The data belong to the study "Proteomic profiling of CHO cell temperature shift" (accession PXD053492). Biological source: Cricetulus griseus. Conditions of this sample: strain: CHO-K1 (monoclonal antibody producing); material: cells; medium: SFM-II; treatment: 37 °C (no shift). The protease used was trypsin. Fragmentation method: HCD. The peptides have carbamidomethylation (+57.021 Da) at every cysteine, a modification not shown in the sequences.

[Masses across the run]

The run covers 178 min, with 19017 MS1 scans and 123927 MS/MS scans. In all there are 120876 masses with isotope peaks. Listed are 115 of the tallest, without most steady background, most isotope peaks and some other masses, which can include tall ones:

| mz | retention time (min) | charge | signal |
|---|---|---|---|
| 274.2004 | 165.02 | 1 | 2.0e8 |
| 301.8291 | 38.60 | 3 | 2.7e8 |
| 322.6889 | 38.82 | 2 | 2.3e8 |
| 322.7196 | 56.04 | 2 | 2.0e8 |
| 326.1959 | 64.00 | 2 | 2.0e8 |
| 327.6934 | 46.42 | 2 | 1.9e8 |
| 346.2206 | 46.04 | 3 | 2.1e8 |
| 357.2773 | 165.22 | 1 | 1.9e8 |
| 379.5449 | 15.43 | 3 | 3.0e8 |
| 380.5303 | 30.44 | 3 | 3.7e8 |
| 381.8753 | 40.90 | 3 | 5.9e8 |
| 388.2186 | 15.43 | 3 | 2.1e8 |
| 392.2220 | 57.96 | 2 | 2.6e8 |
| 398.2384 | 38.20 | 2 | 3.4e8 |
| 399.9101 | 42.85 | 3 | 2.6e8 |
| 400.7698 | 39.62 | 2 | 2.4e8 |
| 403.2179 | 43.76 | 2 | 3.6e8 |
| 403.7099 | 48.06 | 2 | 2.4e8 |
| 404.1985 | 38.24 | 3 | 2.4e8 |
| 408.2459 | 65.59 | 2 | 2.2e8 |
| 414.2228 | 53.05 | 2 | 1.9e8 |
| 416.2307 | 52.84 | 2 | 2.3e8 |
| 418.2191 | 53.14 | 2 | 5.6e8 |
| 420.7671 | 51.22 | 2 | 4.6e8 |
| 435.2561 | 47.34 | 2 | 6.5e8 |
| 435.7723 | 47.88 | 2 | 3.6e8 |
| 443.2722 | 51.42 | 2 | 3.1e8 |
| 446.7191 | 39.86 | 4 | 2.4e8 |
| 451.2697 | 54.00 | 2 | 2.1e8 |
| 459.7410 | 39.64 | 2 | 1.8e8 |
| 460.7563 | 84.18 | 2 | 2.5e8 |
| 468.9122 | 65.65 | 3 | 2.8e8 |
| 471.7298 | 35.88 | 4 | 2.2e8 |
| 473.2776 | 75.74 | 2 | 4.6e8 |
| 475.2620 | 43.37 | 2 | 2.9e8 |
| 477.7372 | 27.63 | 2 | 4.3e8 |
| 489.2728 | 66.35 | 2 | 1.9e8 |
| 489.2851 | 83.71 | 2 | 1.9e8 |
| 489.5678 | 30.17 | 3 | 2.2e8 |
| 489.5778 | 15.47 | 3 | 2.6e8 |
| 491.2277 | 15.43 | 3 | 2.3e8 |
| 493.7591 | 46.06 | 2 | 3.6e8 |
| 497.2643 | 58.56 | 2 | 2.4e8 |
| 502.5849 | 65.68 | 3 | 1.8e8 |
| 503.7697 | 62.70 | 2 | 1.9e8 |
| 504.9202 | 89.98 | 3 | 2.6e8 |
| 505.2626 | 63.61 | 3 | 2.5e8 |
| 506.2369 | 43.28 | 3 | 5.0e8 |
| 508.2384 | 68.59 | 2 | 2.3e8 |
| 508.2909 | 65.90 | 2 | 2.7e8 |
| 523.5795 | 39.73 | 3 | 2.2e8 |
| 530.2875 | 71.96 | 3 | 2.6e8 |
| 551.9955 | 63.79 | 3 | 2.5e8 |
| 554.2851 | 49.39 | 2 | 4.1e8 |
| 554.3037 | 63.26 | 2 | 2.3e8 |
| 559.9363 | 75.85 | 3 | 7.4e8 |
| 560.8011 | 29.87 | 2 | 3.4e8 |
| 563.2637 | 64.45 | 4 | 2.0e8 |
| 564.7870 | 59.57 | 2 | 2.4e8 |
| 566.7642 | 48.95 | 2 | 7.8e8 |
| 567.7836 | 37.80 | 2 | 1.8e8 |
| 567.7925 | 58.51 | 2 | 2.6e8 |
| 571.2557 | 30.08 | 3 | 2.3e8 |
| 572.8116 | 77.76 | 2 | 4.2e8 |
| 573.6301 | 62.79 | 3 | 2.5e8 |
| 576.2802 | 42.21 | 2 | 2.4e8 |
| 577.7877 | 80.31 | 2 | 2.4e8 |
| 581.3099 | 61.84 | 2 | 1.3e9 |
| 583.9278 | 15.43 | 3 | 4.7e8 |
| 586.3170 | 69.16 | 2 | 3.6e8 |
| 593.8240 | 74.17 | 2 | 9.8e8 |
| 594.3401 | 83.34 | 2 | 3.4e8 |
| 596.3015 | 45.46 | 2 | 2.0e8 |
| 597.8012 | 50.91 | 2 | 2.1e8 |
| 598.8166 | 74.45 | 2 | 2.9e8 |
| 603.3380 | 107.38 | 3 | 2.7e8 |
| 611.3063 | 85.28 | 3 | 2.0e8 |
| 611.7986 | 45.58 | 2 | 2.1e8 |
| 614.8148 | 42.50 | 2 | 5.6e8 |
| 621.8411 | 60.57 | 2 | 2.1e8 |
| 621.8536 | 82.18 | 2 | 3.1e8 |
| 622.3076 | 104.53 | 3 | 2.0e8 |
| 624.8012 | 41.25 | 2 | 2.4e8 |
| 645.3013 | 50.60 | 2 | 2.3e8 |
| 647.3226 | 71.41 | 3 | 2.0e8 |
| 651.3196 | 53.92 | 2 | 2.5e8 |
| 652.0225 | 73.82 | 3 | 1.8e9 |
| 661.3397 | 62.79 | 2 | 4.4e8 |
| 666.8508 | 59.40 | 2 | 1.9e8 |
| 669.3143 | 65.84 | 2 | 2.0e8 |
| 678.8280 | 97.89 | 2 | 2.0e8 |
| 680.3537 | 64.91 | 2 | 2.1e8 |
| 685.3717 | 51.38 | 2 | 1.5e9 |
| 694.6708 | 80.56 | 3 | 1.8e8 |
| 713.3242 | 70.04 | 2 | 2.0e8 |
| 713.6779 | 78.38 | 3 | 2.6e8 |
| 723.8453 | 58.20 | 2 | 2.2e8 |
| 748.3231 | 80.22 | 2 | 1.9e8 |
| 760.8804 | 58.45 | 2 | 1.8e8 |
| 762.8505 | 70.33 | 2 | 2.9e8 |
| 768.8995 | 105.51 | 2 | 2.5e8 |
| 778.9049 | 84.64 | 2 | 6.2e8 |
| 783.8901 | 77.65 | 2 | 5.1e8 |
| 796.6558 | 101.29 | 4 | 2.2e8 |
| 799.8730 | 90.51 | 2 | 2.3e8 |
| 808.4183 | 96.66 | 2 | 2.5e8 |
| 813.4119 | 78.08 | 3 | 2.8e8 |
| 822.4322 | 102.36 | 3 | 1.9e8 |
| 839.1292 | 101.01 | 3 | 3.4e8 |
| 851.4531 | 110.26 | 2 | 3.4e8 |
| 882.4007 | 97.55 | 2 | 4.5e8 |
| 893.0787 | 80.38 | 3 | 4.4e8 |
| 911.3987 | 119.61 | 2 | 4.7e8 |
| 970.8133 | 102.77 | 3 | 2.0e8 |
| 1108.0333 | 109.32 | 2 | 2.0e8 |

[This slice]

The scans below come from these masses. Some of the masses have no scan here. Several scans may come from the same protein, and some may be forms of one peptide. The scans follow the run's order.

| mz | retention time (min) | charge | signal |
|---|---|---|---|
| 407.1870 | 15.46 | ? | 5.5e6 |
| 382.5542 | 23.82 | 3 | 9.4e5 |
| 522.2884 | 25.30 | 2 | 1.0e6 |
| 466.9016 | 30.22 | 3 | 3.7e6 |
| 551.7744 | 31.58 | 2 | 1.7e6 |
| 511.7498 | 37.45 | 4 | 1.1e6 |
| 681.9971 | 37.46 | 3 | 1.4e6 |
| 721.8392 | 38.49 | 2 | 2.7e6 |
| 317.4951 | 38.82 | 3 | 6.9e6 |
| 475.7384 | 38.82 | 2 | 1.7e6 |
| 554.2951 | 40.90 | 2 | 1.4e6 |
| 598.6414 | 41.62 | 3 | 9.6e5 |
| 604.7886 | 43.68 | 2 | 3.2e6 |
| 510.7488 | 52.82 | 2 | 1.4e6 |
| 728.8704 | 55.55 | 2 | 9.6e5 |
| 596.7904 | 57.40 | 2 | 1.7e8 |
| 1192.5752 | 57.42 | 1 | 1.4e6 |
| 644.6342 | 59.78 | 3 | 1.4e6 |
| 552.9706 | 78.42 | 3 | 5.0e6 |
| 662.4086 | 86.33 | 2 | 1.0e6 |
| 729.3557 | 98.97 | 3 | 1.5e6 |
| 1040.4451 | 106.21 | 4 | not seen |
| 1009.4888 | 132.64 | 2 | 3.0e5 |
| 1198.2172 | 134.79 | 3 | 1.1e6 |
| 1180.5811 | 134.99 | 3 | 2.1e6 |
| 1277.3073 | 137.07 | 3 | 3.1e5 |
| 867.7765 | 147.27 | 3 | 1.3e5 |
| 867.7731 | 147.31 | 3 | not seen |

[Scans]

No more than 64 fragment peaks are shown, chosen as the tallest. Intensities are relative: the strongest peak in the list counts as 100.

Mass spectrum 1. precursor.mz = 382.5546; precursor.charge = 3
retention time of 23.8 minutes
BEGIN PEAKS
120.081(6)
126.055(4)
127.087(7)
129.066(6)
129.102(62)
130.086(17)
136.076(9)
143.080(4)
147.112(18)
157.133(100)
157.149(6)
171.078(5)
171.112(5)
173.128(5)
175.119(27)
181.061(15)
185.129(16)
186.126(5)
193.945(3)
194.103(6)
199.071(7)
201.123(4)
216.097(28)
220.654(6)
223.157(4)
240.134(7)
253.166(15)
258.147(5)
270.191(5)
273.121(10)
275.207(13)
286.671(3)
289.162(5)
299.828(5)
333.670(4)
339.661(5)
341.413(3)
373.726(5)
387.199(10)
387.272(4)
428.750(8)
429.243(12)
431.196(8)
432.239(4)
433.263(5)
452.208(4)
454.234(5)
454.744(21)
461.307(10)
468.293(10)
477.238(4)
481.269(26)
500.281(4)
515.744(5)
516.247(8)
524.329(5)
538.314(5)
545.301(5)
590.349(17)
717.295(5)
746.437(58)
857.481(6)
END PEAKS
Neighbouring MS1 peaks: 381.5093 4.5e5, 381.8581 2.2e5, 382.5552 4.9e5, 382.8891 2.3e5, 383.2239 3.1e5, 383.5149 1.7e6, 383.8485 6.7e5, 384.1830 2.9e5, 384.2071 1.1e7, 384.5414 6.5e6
Identified fragments: y1 +K = 147.112, y2 +K = 275.207, y4 +SV = 461.307, y5 +E = 590.349, y7 +GV = 746.437, y7²⁺ = 373.726, y9²⁺ +SQ = 481.269, b2 +AI = 185.129, b10²⁺ = 500.281, y1-H2O = 129.102, y1-NH3 = 130.086, y5-H2O²⁺ = 286.671, y8-NH3 = 857.481, y8-H2O²⁺ = 428.750, y8-NH3²⁺ = 429.243, a2 = 157.133, int IS-CO = 173.128, int IS = 201.123, int SQ = 216.097, int SQG = 273.121
Potential peptides:
- AISQGVESVKK 99%
Source protein: Mitochondrial import inner membrane translocase subunit TIM44 (Timm44, A0A9J7FYF5)

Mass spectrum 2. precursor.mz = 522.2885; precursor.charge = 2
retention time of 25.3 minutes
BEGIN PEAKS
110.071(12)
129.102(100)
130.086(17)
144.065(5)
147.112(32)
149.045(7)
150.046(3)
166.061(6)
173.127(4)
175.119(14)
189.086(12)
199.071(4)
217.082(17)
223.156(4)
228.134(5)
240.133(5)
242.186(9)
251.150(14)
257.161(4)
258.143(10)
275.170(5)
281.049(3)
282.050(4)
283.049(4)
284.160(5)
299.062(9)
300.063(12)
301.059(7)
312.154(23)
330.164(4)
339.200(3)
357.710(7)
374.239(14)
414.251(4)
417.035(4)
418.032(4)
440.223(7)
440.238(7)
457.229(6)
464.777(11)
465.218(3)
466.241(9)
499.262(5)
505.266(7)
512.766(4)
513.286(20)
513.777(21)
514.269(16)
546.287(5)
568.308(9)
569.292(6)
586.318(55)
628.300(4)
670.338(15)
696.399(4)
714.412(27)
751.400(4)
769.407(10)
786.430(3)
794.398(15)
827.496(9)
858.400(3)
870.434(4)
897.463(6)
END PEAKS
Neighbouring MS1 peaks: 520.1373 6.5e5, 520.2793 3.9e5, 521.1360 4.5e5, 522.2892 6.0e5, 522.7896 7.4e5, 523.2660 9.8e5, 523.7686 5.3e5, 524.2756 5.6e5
Identified fragments: y1 +K = 147.112, y2 +Q = 275.170, y3 +V = 374.239, y5 +PD = 586.318, y6 +K = 714.412, y6²⁺ = 357.710, y7 +I = 827.496, y7²⁺ = 414.251, y8²⁺ +T = 464.777, b2 +DT = 217.082, b3 +I = 330.164, b6 +KPD = 670.338, b7 +V = 769.407, b8 +Q = 897.463, y1-H2O = 129.102, y1-NH3 = 130.086, y2-H2O = 257.161, y2-NH3 = 258.143, y5-H2O = 568.308, y5-NH3 = 569.292, y6-H2O = 696.399, b2-H2O = 199.071, b3-H2O = 312.154, b7-H2O = 751.400, a2 = 189.086, parent-H2O²⁺ = 513.286, parent-NH3²⁺ = 513.777, int VQ = 228.134, int IK = 242.186
Potential peptides:
- DTIKPDVQK 99%
Source protein: Peroxiredoxin-1 (PRDX1, Q9JKY1)

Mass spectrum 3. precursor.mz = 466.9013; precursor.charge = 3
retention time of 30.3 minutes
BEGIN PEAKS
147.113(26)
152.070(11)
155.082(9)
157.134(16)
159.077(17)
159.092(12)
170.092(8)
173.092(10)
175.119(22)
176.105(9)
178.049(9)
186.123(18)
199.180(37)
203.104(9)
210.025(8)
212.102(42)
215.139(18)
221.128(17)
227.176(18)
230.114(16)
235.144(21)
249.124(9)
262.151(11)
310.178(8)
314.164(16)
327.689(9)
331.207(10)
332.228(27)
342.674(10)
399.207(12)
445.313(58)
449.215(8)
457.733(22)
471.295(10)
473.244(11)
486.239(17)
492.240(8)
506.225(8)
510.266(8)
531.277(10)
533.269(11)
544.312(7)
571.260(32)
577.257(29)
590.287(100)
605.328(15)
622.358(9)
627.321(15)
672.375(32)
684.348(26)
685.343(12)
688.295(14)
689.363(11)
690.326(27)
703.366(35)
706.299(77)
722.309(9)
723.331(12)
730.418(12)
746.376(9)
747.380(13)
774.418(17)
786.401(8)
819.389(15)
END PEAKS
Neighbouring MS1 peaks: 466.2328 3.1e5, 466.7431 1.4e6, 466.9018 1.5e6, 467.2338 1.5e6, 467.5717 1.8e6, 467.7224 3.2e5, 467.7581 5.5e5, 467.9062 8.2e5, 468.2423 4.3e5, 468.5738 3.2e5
Identified fragments: y1 +R = 175.119, y2 +S = 262.151, y5 +GPG = 473.244, y7 +PG = 627.321, y7²⁺ = 314.164, y10²⁺ +LSS = 457.733, b7 = 685.343, b11²⁺ = 492.240
Potential peptides:
- GSKDPLSSPGGPGSR 90%
Source protein: Echinoderm microtubule-associated protein-like 3 (Eml3, A0A8C2M7A9)

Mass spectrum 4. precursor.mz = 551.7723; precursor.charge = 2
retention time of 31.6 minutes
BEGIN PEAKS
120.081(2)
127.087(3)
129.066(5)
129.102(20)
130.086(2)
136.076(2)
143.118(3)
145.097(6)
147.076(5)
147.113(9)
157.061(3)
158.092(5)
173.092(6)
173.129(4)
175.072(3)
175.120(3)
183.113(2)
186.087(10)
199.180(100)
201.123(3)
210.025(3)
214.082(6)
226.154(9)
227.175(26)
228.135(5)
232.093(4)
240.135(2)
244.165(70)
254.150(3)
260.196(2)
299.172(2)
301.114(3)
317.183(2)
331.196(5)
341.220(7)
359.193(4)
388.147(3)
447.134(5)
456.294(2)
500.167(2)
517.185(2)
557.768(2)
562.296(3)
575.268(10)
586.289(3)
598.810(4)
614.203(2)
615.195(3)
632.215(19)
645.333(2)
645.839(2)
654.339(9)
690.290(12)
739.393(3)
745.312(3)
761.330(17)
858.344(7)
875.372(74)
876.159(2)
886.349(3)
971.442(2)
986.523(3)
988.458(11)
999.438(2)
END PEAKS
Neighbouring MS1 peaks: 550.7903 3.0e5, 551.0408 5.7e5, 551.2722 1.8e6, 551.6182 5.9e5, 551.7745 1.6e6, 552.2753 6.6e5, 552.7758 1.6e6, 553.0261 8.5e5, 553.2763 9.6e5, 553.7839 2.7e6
Identified fragments: -
Potential peptides: no peptide assigned

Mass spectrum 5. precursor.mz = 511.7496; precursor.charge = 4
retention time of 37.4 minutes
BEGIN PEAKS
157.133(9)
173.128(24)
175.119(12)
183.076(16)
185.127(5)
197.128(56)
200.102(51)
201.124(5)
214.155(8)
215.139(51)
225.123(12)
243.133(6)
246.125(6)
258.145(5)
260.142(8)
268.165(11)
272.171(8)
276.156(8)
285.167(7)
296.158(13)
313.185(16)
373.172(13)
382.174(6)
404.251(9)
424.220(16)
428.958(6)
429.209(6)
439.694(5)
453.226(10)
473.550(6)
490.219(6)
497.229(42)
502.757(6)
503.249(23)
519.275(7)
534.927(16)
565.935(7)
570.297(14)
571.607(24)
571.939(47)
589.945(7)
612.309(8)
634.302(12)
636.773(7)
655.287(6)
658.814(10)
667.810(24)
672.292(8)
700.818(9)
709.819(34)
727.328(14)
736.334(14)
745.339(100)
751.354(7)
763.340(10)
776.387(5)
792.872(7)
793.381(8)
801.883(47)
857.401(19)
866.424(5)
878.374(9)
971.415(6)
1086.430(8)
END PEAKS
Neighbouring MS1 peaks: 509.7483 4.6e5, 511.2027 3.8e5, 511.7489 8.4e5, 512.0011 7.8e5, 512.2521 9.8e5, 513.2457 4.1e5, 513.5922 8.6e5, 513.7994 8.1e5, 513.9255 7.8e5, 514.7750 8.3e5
Identified fragments: y2 +EK = 276.156, y3 +K = 404.251, y4 +D = 519.275, y4²⁺ = 260.142, y5 +D = 634.302, y6 +E = 763.340, y6²⁺ = 382.174, y7 +D = 878.374, y7²⁺ = 439.694, y12²⁺ = 709.819, y12³⁺ = 473.550, y13²⁺ +A = 745.339, y13³⁺ = 497.229, y14²⁺ +I = 801.883, y14³⁺ = 534.927, b2 +EL = 243.133, y2-H2O = 258.145, y6-H2O²⁺ = 373.172, y12-H2O²⁺ = 700.818, y13-H2O²⁺ = 736.334, y14-H2O²⁺ = 792.872, y15-NH3²⁺ = 857.401, b2-H2O = 225.123, b3-H2O = 296.158, b4-H2O = 424.220, a2 = 215.139, int LA-CO = 157.133, int LA = 185.127, int AQ = 200.102, int AGR = 285.167, int LAQ = 313.185, y14-H2O²⁺ isotope = 793.381
Potential peptides:
- ELAQIAGRPTEDEDDKEK 99%
Source protein: Protein phosphatase 1G (Ppm1g, A0A8C2ME51)

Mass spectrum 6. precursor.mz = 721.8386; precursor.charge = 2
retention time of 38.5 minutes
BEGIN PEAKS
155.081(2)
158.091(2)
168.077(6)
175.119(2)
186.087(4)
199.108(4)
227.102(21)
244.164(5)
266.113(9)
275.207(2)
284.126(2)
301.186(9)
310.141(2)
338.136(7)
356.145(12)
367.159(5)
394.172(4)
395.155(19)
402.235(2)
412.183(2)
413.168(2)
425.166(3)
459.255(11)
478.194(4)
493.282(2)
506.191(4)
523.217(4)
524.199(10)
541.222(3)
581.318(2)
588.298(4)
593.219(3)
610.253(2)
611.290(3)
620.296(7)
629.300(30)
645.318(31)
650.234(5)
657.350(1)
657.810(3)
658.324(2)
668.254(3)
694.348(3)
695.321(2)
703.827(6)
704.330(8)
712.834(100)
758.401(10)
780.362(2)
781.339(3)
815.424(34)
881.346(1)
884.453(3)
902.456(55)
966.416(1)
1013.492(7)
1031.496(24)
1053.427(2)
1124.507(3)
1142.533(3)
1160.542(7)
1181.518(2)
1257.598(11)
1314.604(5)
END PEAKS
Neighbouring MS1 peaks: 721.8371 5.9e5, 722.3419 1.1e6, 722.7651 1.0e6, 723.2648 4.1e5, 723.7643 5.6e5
Identified fragments: y2 +PK = 244.164, y3 +G = 301.186, y4 +T = 402.235, y5 +G = 459.255, y6 +E = 588.298, y7 +G = 645.318, y8 +L = 758.401, y9 +G = 815.424, y10 +S = 902.456, y11 +E = 1031.496, y12 +E = 1160.542, y13 +P = 1257.598, y13²⁺ = 629.300, y14 +G = 1314.604, y14²⁺ = 657.810, b2 +QG = 186.087, b4 +PE = 412.183, b5 +E = 541.222, y10-H2O = 884.453, y11-H2O = 1013.492, y12-H2O = 1142.533, y13-H2O²⁺ = 620.296, b2-H2O = 168.077, b3-NH3 = 266.113, b4-H2O = 394.172, b4-NH3 = 395.155, b5-H2O = 523.217, b5-NH3 = 524.199, b6-H2O = 610.253, b7-NH3 = 668.254, b8-NH3 = 781.339, b10-H2O = 966.416, a2 = 158.091, parent-H2O²⁺ = 712.834, int GP = 155.081, int PE-CO = 199.108, int PE = 227.102, int GPE = 284.126, int PEE-H2O = 338.136, int PEE = 356.145, int GPEE = 413.168
Potential peptides:
- QGPEESGLGEGTGPK 99%
Source protein: Unconventional myosin-XVIIIa (Myo18a, A0A9J7H4R5)

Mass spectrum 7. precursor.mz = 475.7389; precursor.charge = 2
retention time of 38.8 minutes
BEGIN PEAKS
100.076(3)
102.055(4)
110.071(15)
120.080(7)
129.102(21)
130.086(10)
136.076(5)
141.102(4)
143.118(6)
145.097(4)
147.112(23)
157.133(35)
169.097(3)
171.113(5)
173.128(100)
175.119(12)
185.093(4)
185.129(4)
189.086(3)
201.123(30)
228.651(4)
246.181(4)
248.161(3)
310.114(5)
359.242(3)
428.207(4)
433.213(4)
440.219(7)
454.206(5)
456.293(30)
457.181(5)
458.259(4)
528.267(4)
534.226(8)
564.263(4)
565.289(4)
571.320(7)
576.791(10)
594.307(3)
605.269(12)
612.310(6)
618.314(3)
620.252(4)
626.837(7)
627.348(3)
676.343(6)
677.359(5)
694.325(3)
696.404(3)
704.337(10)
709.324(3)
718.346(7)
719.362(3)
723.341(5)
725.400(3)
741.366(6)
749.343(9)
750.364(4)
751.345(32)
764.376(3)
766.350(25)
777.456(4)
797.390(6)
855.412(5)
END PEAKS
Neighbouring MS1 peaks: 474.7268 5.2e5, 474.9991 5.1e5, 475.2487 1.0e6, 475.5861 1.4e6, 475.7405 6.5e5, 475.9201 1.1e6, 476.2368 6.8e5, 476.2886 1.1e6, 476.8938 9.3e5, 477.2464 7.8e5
Identified fragments: y1 +K = 147.112, y4 +HFY = 594.307, y5 +D = 709.324, y6 +G = 766.350, y7²⁺ +I = 440.219, b2 +AI = 185.129, y1-H2O = 129.102, y1-NH3 = 130.086, a2 = 157.133, int GDH = 310.114, int GDHF = 457.181, imm(H) = 110.071, imm(F) = 120.080, imm(Y) = 136.076
Potential peptides:
- AIGDHFYK 99%
Source protein: Protein phosphatase 1G (Ppm1g, A0A8C2ME51)

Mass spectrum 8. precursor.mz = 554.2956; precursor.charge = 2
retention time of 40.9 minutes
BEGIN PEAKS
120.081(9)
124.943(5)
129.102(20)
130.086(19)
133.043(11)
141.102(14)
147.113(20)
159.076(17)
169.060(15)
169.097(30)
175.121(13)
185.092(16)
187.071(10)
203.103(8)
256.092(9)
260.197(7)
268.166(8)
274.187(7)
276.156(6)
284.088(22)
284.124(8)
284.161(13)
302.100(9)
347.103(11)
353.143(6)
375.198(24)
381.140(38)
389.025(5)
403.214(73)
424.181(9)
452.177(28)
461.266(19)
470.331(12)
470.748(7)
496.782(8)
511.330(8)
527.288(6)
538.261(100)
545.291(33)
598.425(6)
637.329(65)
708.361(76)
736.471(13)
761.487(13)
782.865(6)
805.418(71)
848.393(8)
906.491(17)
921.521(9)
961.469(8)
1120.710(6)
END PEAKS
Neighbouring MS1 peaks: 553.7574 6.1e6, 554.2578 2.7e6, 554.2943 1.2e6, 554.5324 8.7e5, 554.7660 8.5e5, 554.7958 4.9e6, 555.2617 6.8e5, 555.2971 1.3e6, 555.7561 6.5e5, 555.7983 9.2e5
Identified fragments: y1 +K = 147.113, y2 +I = 260.197, y4 +PI = 470.331, y5 +K = 598.425, y6 +Y = 761.487, y7 +C = 921.521, y7²⁺ = 461.266, y8²⁺ +A = 496.782, b2 +DA = 187.071, b3 +C = 347.103, b7 = 848.393, b8 +I = 961.469, y1-H2O = 129.102, y1-NH3 = 130.086, b2-H2O = 169.060, a2 = 159.076, parent-H2O²⁺ = 545.291, imm(C(cam)) = 133.043
Potential peptides:
- DACYKPIIK 99%
Source protein: carnosine N-methyltransferase (I79_024686, G3ILC2)
Apparently also in the isolation window: EGDPAVYAER [z=2] - b3 = 302.100, y3 = 375.198, y4 = 538.261, y5 = 637.329, y6 = 708.361, y7 = 805.418

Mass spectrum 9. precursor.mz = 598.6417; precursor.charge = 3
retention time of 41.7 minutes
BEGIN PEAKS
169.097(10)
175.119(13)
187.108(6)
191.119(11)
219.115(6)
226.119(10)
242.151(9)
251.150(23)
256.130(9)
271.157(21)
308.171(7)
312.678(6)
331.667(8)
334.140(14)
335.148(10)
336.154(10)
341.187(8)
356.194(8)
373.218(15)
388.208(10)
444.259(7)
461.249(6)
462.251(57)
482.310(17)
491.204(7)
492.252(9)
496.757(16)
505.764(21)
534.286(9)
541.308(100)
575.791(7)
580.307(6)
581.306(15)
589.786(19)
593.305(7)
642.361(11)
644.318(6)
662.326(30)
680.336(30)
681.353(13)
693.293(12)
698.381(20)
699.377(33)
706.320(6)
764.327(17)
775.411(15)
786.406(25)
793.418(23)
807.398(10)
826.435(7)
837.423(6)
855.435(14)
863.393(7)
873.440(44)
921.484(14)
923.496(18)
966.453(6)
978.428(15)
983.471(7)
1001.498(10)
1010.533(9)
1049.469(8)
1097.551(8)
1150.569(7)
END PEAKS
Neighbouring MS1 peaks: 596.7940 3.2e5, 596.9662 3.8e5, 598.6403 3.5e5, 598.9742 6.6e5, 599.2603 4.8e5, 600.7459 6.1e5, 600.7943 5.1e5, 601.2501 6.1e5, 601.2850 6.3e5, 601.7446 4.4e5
Identified fragments: y1 +R = 175.119, y3 +PT = 373.218, y4 +A = 444.259, y5 +P = 541.308, y5²⁺ = 271.157, y6 +T = 642.361, y7 +G = 699.377, y8 +S = 786.406, y9 +S = 873.440, y10 +Q = 1001.498, b2 +LH = 251.150, b3 +G = 308.171, b5 +PS = 492.252, b6 +T = 593.305, b7 +S = 680.336, b8 +L = 793.418, b9 +Q = 921.484, b9²⁺ = 461.249, y3-NH3 = 356.194, y6-H2O²⁺ = 312.678, y7-H2O²⁺ = 341.187, y9-H2O = 855.435, y11-NH3 = 1097.551, b7-H2O = 662.326, b7-H2O²⁺ = 331.667, b8-H2O = 775.411, b8-H2O²⁺ = 388.208, int PA = 169.097, int LQ = 242.151, int GTP = 256.130
Potential peptides:
- LHGPSTSLQSSGTPAPTR 99%
Source protein: Echinoderm microtubule-associated protein-like 3 (Eml3, A0A8C2M7A9)
Apparently also in the isolation window: VSSPQSEPLPR [z=2] - b2 = 187.108, y4 = 482.310, y6 = 698.381, y7 = 826.435, y8 = 923.496

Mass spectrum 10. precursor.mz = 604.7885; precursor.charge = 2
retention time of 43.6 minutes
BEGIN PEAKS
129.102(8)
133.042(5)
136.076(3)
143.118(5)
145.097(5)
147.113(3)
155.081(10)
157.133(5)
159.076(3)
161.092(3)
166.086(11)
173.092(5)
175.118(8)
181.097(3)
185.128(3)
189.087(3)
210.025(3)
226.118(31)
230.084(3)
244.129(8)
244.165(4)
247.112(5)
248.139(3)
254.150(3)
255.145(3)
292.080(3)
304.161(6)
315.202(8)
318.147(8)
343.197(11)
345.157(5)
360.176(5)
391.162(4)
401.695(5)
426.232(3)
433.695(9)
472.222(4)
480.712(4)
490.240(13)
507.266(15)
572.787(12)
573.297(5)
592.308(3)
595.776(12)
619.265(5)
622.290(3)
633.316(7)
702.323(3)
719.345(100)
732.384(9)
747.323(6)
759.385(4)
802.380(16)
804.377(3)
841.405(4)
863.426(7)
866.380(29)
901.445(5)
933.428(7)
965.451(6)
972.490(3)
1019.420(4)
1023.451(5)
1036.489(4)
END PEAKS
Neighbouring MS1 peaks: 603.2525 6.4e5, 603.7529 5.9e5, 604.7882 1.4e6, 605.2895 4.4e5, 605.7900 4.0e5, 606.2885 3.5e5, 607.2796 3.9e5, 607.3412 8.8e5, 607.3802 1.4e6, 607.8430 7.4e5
Identified fragments: y1 +R = 175.118, y4 +GQF = 507.266, y5 +D = 622.290, y6 +P = 719.345, y6²⁺ = 360.176, y7 +M(ox) = 866.380, y7²⁺ = 433.695, y8 +V = 965.451, y9 +A = 1036.489, b2 +AT = 173.092, b3 +A = 244.129, b4 +V = 343.197, b5 +M(ox) = 490.240, y7-CH4SO = 802.380, y7-CH4SO²⁺ = 401.695, y9-CH4SO = 972.490, b2-H2O = 155.081, b3-H2O = 226.118, b5-CH4SO = 426.232, b5-H2O = 472.222, a2 = 145.097, a4 = 315.202, parent-CH4SO²⁺ = 572.787, parent-H2O²⁺ = 595.776, int VM(ox) = 247.112, int AVM(ox) = 318.147
Potential peptides:
- ATAVM(ox)PDGQFR 99%
Source protein: Peroxiredoxin-1 (PRDX1, Q9JKY1)
Apparently also in the isolation window: LACMVETAQGK [z=2] - y1 = 147.113, b2 = 185.128, b3 = 345.157, y6 = 633.316, y7 = 732.384, y8 = 863.426

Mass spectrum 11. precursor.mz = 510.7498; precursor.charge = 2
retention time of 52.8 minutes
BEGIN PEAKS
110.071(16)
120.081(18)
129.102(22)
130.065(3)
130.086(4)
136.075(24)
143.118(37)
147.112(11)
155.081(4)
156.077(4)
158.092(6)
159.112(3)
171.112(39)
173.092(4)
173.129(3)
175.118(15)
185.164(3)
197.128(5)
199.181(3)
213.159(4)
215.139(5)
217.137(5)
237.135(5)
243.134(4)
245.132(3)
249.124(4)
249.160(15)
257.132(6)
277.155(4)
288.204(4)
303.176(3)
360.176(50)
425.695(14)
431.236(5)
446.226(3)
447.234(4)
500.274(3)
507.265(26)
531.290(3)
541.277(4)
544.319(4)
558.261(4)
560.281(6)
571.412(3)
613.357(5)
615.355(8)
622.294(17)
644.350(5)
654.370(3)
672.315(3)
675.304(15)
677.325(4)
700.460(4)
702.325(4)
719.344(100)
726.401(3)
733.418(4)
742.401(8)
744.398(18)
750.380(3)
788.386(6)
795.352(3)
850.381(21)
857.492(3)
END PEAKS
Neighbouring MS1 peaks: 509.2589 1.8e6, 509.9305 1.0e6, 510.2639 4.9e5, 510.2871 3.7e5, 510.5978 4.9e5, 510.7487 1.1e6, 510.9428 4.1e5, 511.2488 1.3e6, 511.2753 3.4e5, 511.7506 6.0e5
Relative to scan 10, this peptide measures about 188.08 Da lighter. The peaks in common include scan 10's y1, y4, y5, y6 and y6²⁺.
Identified fragments: y1 +R = 175.118, y4 +GQF = 507.265, y5 +D = 622.294, y6 +P = 719.344, y6²⁺ = 360.176, y7 +M = 850.381, y7²⁺ = 425.695, b2 +AV = 171.112, y1-NH3 = 158.092, y6-NH3 = 702.325, a2 = 143.118, imm(F) = 120.081
Potential peptides:
- AVMPDGQFR 99%
Source protein: Peroxiredoxin-1 (PRDX1, Q9JKY1)

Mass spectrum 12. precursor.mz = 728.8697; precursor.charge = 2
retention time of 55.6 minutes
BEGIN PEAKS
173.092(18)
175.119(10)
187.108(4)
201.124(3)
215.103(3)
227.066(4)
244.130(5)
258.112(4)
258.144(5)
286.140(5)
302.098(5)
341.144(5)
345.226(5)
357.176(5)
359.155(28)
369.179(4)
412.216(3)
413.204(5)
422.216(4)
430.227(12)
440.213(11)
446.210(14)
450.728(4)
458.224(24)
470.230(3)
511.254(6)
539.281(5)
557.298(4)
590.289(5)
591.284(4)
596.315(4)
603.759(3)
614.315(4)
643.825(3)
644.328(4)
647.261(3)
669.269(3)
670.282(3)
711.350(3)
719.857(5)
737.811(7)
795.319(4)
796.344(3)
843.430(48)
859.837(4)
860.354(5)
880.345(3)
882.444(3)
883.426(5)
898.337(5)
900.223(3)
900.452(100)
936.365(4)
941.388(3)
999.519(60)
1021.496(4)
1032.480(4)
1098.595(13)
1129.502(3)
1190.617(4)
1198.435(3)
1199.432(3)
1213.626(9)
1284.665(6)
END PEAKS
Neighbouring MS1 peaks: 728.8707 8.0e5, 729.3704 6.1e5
Identified fragments: y1 +R = 175.119, y5 = 590.289, y8 +PGV = 843.430, y8²⁺ = 422.216, y9 +G = 900.452, y9²⁺ = 450.728, y10 +V = 999.519, y11 +V = 1098.595, y12 +D = 1213.626, y13 +A = 1284.665, b2 +TA = 173.092, b3 +A = 244.130, b4 +D = 359.155, b5 +V = 458.224, b6 +V = 557.298, b7 +G = 614.315, y9-H2O = 882.444, y9-NH3 = 883.426, b4-H2O = 341.144, b5-H2O = 440.213, b6-H2O = 539.281, a5 = 430.227, parent-H2O²⁺ = 719.857, int SV = 187.108, int DV = 215.103, int ADV = 286.140, int AADV = 357.176
Potential peptides:
- TAADVVGPGVNSVDR 99%
Source protein: OTU domain-containing protein 4 (Otud4, A0A8C2QDI9)

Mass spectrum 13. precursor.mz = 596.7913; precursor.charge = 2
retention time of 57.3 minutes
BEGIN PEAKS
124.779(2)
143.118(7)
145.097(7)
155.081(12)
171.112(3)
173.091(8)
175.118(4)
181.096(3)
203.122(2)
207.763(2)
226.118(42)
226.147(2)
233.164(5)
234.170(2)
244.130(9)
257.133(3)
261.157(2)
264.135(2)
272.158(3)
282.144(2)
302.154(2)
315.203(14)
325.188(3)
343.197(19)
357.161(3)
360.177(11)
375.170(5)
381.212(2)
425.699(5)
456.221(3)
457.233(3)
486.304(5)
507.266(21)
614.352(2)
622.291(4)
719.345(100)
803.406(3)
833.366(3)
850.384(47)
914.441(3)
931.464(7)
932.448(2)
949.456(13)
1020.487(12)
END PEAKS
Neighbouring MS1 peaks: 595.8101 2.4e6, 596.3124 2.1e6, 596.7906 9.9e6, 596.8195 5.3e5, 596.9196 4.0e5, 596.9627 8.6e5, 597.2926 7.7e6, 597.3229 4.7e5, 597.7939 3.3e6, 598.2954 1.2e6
Relative to scan 10, this peptide measures about 15.99 Da lighter. The peaks in common include scan 10's b2, b3, b4, y1, y4, y5, y6 and y6²⁺. Shifted by that mass, divided by the ion's charge: scan 10's y7 to 850.384, y7²⁺ to 425.699, y8 to 949.456, y9 to 1020.487.
Identified fragments: y1 +R = 175.118, y4 +GQF = 507.266, y5 +D = 622.291, y6 +P = 719.345, y6²⁺ = 360.177, y7 +M = 850.384, y7²⁺ = 425.699, y8 +V = 949.456, y9 +A = 1020.487, b2 +AT = 173.091, b3 +A = 244.130, b4 +V = 343.197, y7-NH3 = 833.366, b2-H2O = 155.081, b3-H2O = 226.118, b4-H2O = 325.188, b5-H2O = 456.221, a2 = 145.097, a4 = 315.203, int AV-CO = 143.118, int AV = 171.112, int TAV = 272.158, int AVM = 302.154
Potential peptides:
- ATAVMPDGQFR 99%
Source protein: Peroxiredoxin-1 (PRDX1, Q9JKY1)

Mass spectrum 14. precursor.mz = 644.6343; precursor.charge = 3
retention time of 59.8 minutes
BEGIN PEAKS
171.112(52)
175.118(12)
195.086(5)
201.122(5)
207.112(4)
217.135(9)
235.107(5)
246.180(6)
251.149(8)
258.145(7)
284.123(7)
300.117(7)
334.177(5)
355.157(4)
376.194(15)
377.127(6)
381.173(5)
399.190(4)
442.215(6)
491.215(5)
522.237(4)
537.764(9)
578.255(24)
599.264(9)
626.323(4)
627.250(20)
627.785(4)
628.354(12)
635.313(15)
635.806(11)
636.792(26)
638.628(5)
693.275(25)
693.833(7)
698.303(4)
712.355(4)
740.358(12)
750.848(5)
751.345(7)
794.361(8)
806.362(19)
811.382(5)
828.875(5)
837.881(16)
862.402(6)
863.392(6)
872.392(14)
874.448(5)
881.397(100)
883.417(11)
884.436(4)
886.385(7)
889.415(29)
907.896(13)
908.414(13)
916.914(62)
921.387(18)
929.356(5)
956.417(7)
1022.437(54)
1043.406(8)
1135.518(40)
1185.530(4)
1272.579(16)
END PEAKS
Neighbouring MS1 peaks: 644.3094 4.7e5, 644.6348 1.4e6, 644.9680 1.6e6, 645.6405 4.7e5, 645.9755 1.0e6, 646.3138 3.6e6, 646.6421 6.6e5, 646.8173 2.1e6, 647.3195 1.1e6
Identified fragments: y1 +R = 175.118, y3 +SN = 376.194, y4 +D = 491.215, y5 +S = 578.255, y6 +D = 693.275, y7 +I = 806.362, y8 +D = 921.387, y9 +T = 1022.437, y10 +L = 1135.518, y11 +H = 1272.579, y11²⁺ = 636.792, y13²⁺ +DL = 750.848, y14²⁺ +S = 794.361, y15²⁺ +S = 837.881, y16²⁺ +S = 881.397, y17²⁺ +A = 916.914, b2 +VA = 171.112, b3 +S = 258.145, b8²⁺ = 399.190, y11-H2O²⁺ = 627.785, y15-H2O²⁺ = 828.875, y16-H2O²⁺ = 872.392, parent-H2O³⁺ = 638.628, int LH = 251.149, int SSSD = 377.127, y13²⁺ isotope = 751.345
Potential peptides:
- VASSSDLHLTDIDSDSNR 99%
Source protein: Unconventional myosin-XVIIIa (Myo18a, A0A9J7H4R5)

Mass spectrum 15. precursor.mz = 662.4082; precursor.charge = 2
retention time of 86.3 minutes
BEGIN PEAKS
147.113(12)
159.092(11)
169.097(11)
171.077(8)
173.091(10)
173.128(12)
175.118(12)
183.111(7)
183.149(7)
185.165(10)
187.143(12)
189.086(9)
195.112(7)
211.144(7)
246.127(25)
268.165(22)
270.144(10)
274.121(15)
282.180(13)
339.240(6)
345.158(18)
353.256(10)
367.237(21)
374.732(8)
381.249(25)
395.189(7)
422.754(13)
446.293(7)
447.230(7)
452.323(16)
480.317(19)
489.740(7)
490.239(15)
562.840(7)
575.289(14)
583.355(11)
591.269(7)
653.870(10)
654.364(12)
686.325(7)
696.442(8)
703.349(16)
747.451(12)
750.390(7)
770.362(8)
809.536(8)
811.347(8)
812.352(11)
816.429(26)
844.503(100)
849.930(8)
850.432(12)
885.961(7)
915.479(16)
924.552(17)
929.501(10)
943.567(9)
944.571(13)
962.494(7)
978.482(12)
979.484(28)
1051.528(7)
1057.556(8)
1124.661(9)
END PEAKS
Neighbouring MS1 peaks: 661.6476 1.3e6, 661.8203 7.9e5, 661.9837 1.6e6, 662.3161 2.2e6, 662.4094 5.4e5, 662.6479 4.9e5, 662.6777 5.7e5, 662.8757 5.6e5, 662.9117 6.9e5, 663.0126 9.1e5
Identified fragments: y1 +R = 175.118, y7 = 747.451, y8 +P = 844.503, y8²⁺ = 422.754, y9 +V = 943.567, b2 +LP = 211.144, b3 +A = 282.180, b4 +V = 381.249, b5 +V = 480.317, a2 = 183.149, a4 = 353.256, a5 = 452.323, int PAV = 268.165
Potential peptides:
- LPAVVPPPPPALR 99%
Source protein: Unconventional myosin-XVIIIa (Myo18a, A0A9J7H4R5)
Apparently also in the isolation window: EASIDILHSIVK [z=2] - y1 = 147.113, y4 = 446.293, y5 = 583.355, y6 = 696.442, y8 = 924.552, y10 = 1124.661

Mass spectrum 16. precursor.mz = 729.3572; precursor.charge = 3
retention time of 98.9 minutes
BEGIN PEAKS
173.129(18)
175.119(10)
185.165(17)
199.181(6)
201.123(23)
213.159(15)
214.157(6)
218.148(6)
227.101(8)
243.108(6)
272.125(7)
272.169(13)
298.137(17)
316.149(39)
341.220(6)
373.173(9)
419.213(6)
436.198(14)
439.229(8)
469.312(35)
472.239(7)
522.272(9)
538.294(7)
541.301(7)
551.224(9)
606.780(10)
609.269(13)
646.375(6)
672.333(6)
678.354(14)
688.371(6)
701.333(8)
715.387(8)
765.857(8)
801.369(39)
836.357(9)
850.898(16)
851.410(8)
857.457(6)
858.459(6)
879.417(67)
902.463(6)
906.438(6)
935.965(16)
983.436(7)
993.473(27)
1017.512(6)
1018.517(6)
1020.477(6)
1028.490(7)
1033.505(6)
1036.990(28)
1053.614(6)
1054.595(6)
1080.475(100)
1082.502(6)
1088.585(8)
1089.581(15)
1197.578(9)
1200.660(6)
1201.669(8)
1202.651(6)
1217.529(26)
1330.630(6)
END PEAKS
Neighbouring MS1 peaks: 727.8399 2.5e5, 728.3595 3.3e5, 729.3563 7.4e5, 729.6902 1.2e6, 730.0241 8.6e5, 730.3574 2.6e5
Identified fragments: y1 +R = 175.119, y3 +TC = 436.198, y4 +D = 551.224, y7 +AVD = 836.357, y8 +F = 983.436, y9 +P = 1080.475, y10 +H = 1217.529, y10²⁺ = 609.269, y11 +L = 1330.630, y12²⁺ +A = 701.333, y13²⁺ +E = 765.857, y14²⁺ +A = 801.369, y15²⁺ +V = 850.898, y16²⁺ +G = 879.417, y17²⁺ +L = 935.965, y18²⁺ +D = 993.473, y19²⁺ +S = 1036.990, b2 +IS = 201.123, b3 +D = 316.149, y19-NH3²⁺ = 1028.490, b3-H2O = 298.137, b11-H2O = 1088.585, a2 = 173.129, int AEA = 272.125, int LGVA = 341.220, int SDLG = 373.173
Potential peptides:
- ISDLGVAEALHPFAVDDTCR 99%
Source protein: Serine/threonine-protein kinase STK11 (Stk11, A0A9J7G368)

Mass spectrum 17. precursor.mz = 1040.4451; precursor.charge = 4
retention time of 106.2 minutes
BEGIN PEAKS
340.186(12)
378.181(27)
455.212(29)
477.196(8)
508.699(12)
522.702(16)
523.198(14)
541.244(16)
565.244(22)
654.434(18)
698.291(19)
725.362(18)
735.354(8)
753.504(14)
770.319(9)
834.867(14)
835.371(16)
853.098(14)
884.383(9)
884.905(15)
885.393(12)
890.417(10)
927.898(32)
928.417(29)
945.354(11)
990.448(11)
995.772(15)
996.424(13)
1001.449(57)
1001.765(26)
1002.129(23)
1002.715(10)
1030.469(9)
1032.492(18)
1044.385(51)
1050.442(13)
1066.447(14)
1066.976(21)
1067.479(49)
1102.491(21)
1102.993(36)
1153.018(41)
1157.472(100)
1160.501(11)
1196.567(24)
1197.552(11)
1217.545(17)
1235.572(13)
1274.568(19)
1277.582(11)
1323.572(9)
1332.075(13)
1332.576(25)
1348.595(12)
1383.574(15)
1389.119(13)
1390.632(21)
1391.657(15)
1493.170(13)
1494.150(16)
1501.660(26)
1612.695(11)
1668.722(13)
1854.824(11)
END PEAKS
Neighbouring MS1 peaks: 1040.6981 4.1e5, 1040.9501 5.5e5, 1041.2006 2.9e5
Identified fragments: y3 +CAK = 378.181, y4 +Y = 541.244, y6 +AL = 725.362, y11 = 1196.567, y13 +GH = 1390.632, y15 +YD = 1668.722, y15²⁺ = 834.867, y17 +SV = 1854.824, y18²⁺ +F = 1001.449, y19²⁺ +M = 1066.976, y20²⁺ +A = 1102.491, y21²⁺ +T = 1153.018, y22²⁺ +E = 1217.545, y23²⁺ +N = 1274.568, y24²⁺ +D = 1332.075, y27²⁺ +PEL = 1501.660, b7 = 770.319, b9 +NC = 1044.385, b9²⁺ = 522.702, b10 +I = 1157.472, b12 +PE = 1383.574, b16²⁺ = 927.898, y24-NH3²⁺ = 1323.572, y27-NH3²⁺ = 1493.170, int IPE = 340.186, int PELD = 455.212, y15²⁺ isotope = 835.371, y19²⁺ isotope = 1067.479, y20²⁺ isotope = 1102.993, y24²⁺ isotope = 1332.576
Potential peptides:
- VSMEDAHNCIPELDNETAMFSVYDGHGGEEVALYCAK 99%
Source protein: Protein phosphatase 1G (Ppm1g, A0A8C2ME51)

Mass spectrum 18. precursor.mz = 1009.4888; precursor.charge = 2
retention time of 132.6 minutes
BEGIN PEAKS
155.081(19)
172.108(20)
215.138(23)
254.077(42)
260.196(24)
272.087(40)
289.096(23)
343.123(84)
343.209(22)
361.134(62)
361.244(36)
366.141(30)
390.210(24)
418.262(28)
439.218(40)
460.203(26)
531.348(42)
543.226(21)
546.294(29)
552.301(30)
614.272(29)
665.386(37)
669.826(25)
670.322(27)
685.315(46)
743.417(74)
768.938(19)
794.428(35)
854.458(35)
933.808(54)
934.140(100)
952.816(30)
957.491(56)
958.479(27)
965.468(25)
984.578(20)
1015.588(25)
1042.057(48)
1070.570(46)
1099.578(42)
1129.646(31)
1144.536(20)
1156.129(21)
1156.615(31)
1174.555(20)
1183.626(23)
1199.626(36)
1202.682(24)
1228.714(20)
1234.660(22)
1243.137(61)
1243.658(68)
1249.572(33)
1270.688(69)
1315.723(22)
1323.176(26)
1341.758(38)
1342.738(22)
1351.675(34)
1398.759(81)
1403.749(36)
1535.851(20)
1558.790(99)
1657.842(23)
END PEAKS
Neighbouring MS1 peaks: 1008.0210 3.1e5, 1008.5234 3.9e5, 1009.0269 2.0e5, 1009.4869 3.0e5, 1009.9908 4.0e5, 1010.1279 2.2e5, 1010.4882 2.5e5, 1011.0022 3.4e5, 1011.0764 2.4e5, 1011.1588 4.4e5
Identified fragments: y3 +YEK = 439.218, y4 +L = 552.301, y5 +L = 665.386, y6 +E = 794.428, y7 +Y = 957.491, y8 +L = 1070.570, y10 +SL = 1270.688, y11 +Q = 1398.759, y12 +C = 1558.790, y13 +V = 1657.842, b4 = 361.134, b5 +V = 460.203, b3-H2O = 272.087, b4-H2O = 343.123
Potential peptides:
- DSSAVCQSLLYELLYEK 99%
Source protein: OTU domain-containing protein 4 (Otud4, A0A8C2QDI9)

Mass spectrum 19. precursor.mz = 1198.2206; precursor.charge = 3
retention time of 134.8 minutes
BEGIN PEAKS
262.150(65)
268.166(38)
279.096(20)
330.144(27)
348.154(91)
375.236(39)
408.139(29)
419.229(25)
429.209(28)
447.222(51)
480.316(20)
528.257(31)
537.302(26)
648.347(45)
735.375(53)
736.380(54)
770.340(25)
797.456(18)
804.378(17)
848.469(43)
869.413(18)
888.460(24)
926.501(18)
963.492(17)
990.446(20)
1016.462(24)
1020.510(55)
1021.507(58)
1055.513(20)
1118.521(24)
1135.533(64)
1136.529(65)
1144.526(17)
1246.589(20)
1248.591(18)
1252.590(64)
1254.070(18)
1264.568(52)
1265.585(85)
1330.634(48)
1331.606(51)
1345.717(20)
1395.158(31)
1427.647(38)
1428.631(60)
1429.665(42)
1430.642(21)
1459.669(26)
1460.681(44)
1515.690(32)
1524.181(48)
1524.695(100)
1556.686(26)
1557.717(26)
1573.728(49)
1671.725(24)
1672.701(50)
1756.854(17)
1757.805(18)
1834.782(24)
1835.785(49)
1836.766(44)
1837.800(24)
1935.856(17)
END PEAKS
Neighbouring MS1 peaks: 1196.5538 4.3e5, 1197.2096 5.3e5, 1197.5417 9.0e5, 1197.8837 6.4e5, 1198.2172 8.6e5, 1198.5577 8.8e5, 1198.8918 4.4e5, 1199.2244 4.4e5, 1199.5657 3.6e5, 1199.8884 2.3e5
Identified fragments: y4 = 537.302, y6 +FI = 797.456, y7 +E = 926.501, y21²⁺ = 1252.590, y23²⁺ +GV = 1330.634, y24²⁺ +E = 1395.158, y25²⁺ +E = 1459.669, y26²⁺ +E = 1524.181, y27²⁺ +V = 1573.728, b3 +EAF = 348.154, b4 +V = 447.222, b7 +VEE = 804.378, b9 +EG = 990.446, y19-H2O²⁺ = 1135.533, y26-NH3²⁺ = 1515.690, b3-H2O = 330.144, b4-H2O = 429.209, a4 = 419.229, y26²⁺ isotope = 1524.695
Potential peptides:
- EAFVVEEEGVSETMTEEQSHSFLAEFINYIK 90%
Source protein: DDRGK domain-containing protein 1 (I79_005032, G3H437)
Apparently also in the isolation window: EMPAVLVFKDDTYFVYDEYEDGDLSSWISR [z=3] - y2 = 262.150, y3 = 375.236, y5 = 648.347, y6 = 735.375, y7 = 848.469, y8 = 963.492, y9 = 1020.510, y12 = 1427.647, y13 = 1556.686, y14 = 1671.725, y15 = 1834.782

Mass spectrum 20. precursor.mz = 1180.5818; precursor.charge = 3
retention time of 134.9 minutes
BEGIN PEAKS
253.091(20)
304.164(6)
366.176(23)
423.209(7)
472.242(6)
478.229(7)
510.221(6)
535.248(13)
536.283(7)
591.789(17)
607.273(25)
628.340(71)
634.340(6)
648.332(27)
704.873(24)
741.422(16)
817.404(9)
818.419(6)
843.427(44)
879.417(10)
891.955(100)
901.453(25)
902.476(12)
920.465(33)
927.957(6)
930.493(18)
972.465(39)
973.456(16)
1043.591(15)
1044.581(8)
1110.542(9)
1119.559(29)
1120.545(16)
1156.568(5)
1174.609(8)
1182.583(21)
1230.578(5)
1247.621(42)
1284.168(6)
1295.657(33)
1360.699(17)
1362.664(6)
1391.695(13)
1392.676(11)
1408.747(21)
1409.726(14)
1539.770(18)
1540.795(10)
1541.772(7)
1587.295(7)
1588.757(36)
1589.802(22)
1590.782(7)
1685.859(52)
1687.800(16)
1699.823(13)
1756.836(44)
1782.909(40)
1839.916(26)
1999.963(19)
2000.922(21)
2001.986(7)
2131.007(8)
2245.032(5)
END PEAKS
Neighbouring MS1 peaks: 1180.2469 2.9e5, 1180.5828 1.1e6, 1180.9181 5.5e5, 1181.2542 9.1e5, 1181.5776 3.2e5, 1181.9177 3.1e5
Identified fragments: -
Potential peptides: not identified

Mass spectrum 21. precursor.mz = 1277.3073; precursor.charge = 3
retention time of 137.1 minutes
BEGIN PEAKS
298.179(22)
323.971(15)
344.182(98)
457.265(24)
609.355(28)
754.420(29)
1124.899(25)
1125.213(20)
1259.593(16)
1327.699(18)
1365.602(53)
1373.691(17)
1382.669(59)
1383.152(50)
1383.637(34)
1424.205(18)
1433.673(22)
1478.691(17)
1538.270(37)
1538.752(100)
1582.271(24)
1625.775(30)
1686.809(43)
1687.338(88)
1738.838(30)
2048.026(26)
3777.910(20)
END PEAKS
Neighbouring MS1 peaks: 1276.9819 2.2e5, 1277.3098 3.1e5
Identified fragments: y12 = 1365.602, y13 +L = 1478.691, y14 +F = 1625.775, y15 +I = 1738.838, y18 +PLV = 2048.026, y24²⁺ = 1382.669, y27²⁺ +PLT = 1538.270, y30²⁺ +PLS = 1686.809, b3 +TEL = 344.182, b4 +L = 457.265, b7 +PLS = 754.420, y25-H2O²⁺ = 1424.205
Potential peptides:
- TELLPLSPLTPTMEEEPLVIFLSGDEDTEKVEEK at M+1 90%
Source protein: TBC1 domain family member 4 (A0A8C2LH03)

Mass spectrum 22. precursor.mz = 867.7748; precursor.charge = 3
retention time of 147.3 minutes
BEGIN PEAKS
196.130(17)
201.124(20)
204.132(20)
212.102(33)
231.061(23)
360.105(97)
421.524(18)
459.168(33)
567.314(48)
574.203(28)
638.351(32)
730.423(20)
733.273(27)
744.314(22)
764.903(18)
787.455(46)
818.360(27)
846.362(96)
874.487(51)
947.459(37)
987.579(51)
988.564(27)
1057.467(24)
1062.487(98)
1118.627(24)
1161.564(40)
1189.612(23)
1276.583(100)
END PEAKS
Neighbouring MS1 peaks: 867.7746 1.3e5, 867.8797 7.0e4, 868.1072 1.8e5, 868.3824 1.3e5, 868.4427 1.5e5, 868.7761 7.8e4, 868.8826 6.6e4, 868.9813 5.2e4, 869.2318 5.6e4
Identified fragments: y6 = 730.423, y7 +G = 787.455, y8 +S = 874.487, y9 +I = 987.579, y10 +M = 1118.627, b6 = 733.273, b7 +I = 846.362, b9 +PN = 1057.467, int PNILE = 567.314, int PNILEA = 638.351
Potential peptides:
- QCESDIIPNILEAMISGELDILK 90%
Source protein: Mitochondrial import inner membrane translocase subunit TIM44 (Timm44, A0A9J7FYF5)

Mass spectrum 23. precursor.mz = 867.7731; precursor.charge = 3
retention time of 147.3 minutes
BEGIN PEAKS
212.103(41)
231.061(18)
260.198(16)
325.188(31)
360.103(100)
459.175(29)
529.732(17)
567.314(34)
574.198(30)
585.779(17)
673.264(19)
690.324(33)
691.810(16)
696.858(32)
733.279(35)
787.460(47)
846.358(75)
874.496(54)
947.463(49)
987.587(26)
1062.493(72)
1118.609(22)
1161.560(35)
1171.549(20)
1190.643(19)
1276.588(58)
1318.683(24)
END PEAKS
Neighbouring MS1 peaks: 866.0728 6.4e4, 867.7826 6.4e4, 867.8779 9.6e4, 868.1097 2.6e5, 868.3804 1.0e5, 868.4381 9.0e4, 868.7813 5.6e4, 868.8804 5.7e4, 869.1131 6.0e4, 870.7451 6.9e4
The same precursor as scan 22 and at about the same time. The peaks in common include scan 22's b6, b7, y7, y8, y9 and y10.
Identified fragments: y2 +LK = 260.198, y7 = 787.460, y8 +S = 874.496, y9 +I = 987.587, y10 +M = 1118.609, y12 +EA = 1318.683, b6 = 733.279, b7 +I = 846.358, int IPN = 325.188, int PNILE = 567.314
Potential peptides:
- QCESDIIPNILEAMISGELDILK 90%
Source protein: Mitochondrial import inner membrane translocase subunit TIM44 (Timm44, A0A9J7FYF5)

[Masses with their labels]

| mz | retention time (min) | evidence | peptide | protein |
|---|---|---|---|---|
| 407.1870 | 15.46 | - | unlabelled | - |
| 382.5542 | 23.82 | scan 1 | AISQGVESVKK | Timm44 |
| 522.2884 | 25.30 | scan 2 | DTIKPDVQK | PRDX1 |
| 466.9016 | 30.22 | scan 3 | GSKDPLSSPGGPGSR | Eml3 |
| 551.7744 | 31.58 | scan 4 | unlabelled | - |
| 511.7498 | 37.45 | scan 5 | ELAQIAGRPTEDEDDKEK | Ppm1g |
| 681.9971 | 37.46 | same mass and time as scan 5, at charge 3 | ELAQIAGRPTEDEDDKEK | Ppm1g |
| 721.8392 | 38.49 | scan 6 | QGPEESGLGEGTGPK | Myo18a |
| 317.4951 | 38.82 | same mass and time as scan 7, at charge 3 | AIGDHFYK | Ppm1g |
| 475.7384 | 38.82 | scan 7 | AIGDHFYK | Ppm1g |
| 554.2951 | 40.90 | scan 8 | DACYKPIIK | carnosine N-methyltransferase (G3ILC2) |
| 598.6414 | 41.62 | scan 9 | LHGPSTSLQSSGTPAPTR | Eml3 |
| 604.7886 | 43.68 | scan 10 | ATAVM(ox)PDGQFR | PRDX1 |
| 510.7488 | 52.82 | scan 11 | AVMPDGQFR | PRDX1 |
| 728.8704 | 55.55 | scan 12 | TAADVVGPGVNSVDR | Otud4 |
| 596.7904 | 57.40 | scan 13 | ATAVMPDGQFR | PRDX1 |
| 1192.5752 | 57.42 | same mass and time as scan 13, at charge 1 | ATAVMPDGQFR | PRDX1 |
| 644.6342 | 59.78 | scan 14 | VASSSDLHLTDIDSDSNR | Myo18a |
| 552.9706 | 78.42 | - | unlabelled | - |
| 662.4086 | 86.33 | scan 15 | LPAVVPPPPPALR | Myo18a |
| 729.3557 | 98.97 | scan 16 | ISDLGVAEALHPFAVDDTCR | Stk11 |
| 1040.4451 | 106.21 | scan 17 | VSMEDAHNCIPELDNETAMFSVYDGHGGEEVALYCAK | Ppm1g |
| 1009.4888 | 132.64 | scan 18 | DSSAVCQSLLYELLYEK | Otud4 |
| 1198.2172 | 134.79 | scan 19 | EAFVVEEEGVSETMTEEQSHSFLAEFINYIK | DDRGK domain-containing protein 1 (G3H437) |
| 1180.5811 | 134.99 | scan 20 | unlabelled | - |
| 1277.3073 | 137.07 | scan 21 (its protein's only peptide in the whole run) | TELLPLSPLTPTMEEEPLVIFLSGDEDTEKVEEK at M+1 | TBC1 domain family member 4 (A0A8C2LH03) (rests on one peptide) |
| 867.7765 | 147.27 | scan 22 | QCESDIIPNILEAMISGELDILK | Timm44 |
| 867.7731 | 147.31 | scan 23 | QCESDIIPNILEAMISGELDILK | Timm44 |

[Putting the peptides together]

- Scans 1, 22 and 23: 2 peptides of Mitochondrial import inner membrane translocase subunit TIM44 (Timm44, A0A9J7FYF5). These scans cover residues 178-188 and 318-340 of its 452 residues.
- Scans 2, 10, 11 and 13: 3 peptides of Peroxiredoxin-1 (PRDX1, Q9JKY1). These scans cover residues 17-27 and 182-190 of its 199 residues.
- Scans 3 and 9: 2 peptides of Echinoderm microtubule-associated protein-like 3 (Eml3, A0A8C2M7A9). These scans cover residues 46-63 and 192-206 of its 897 residues.
- Scans 5, 7 and 17: 3 peptides of Protein phosphatase 1G (Ppm1g, A0A8C2ME51). These scans cover residues 37-73, 113-130 and 404-411 of its 550 residues.
- Scans 6, 14 and 15: 3 peptides of Unconventional myosin-XVIIIa (Myo18a, A0A9J7H4R5). These scans cover residues 70-87, 207-219 and 779-793 of its 2488 residues.
- Scans 12 and 18: 2 peptides of OTU domain-containing protein 4 (Otud4, A0A8C2QDI9). These scans cover residues 159-175 and 993-1007 of its 1106 residues.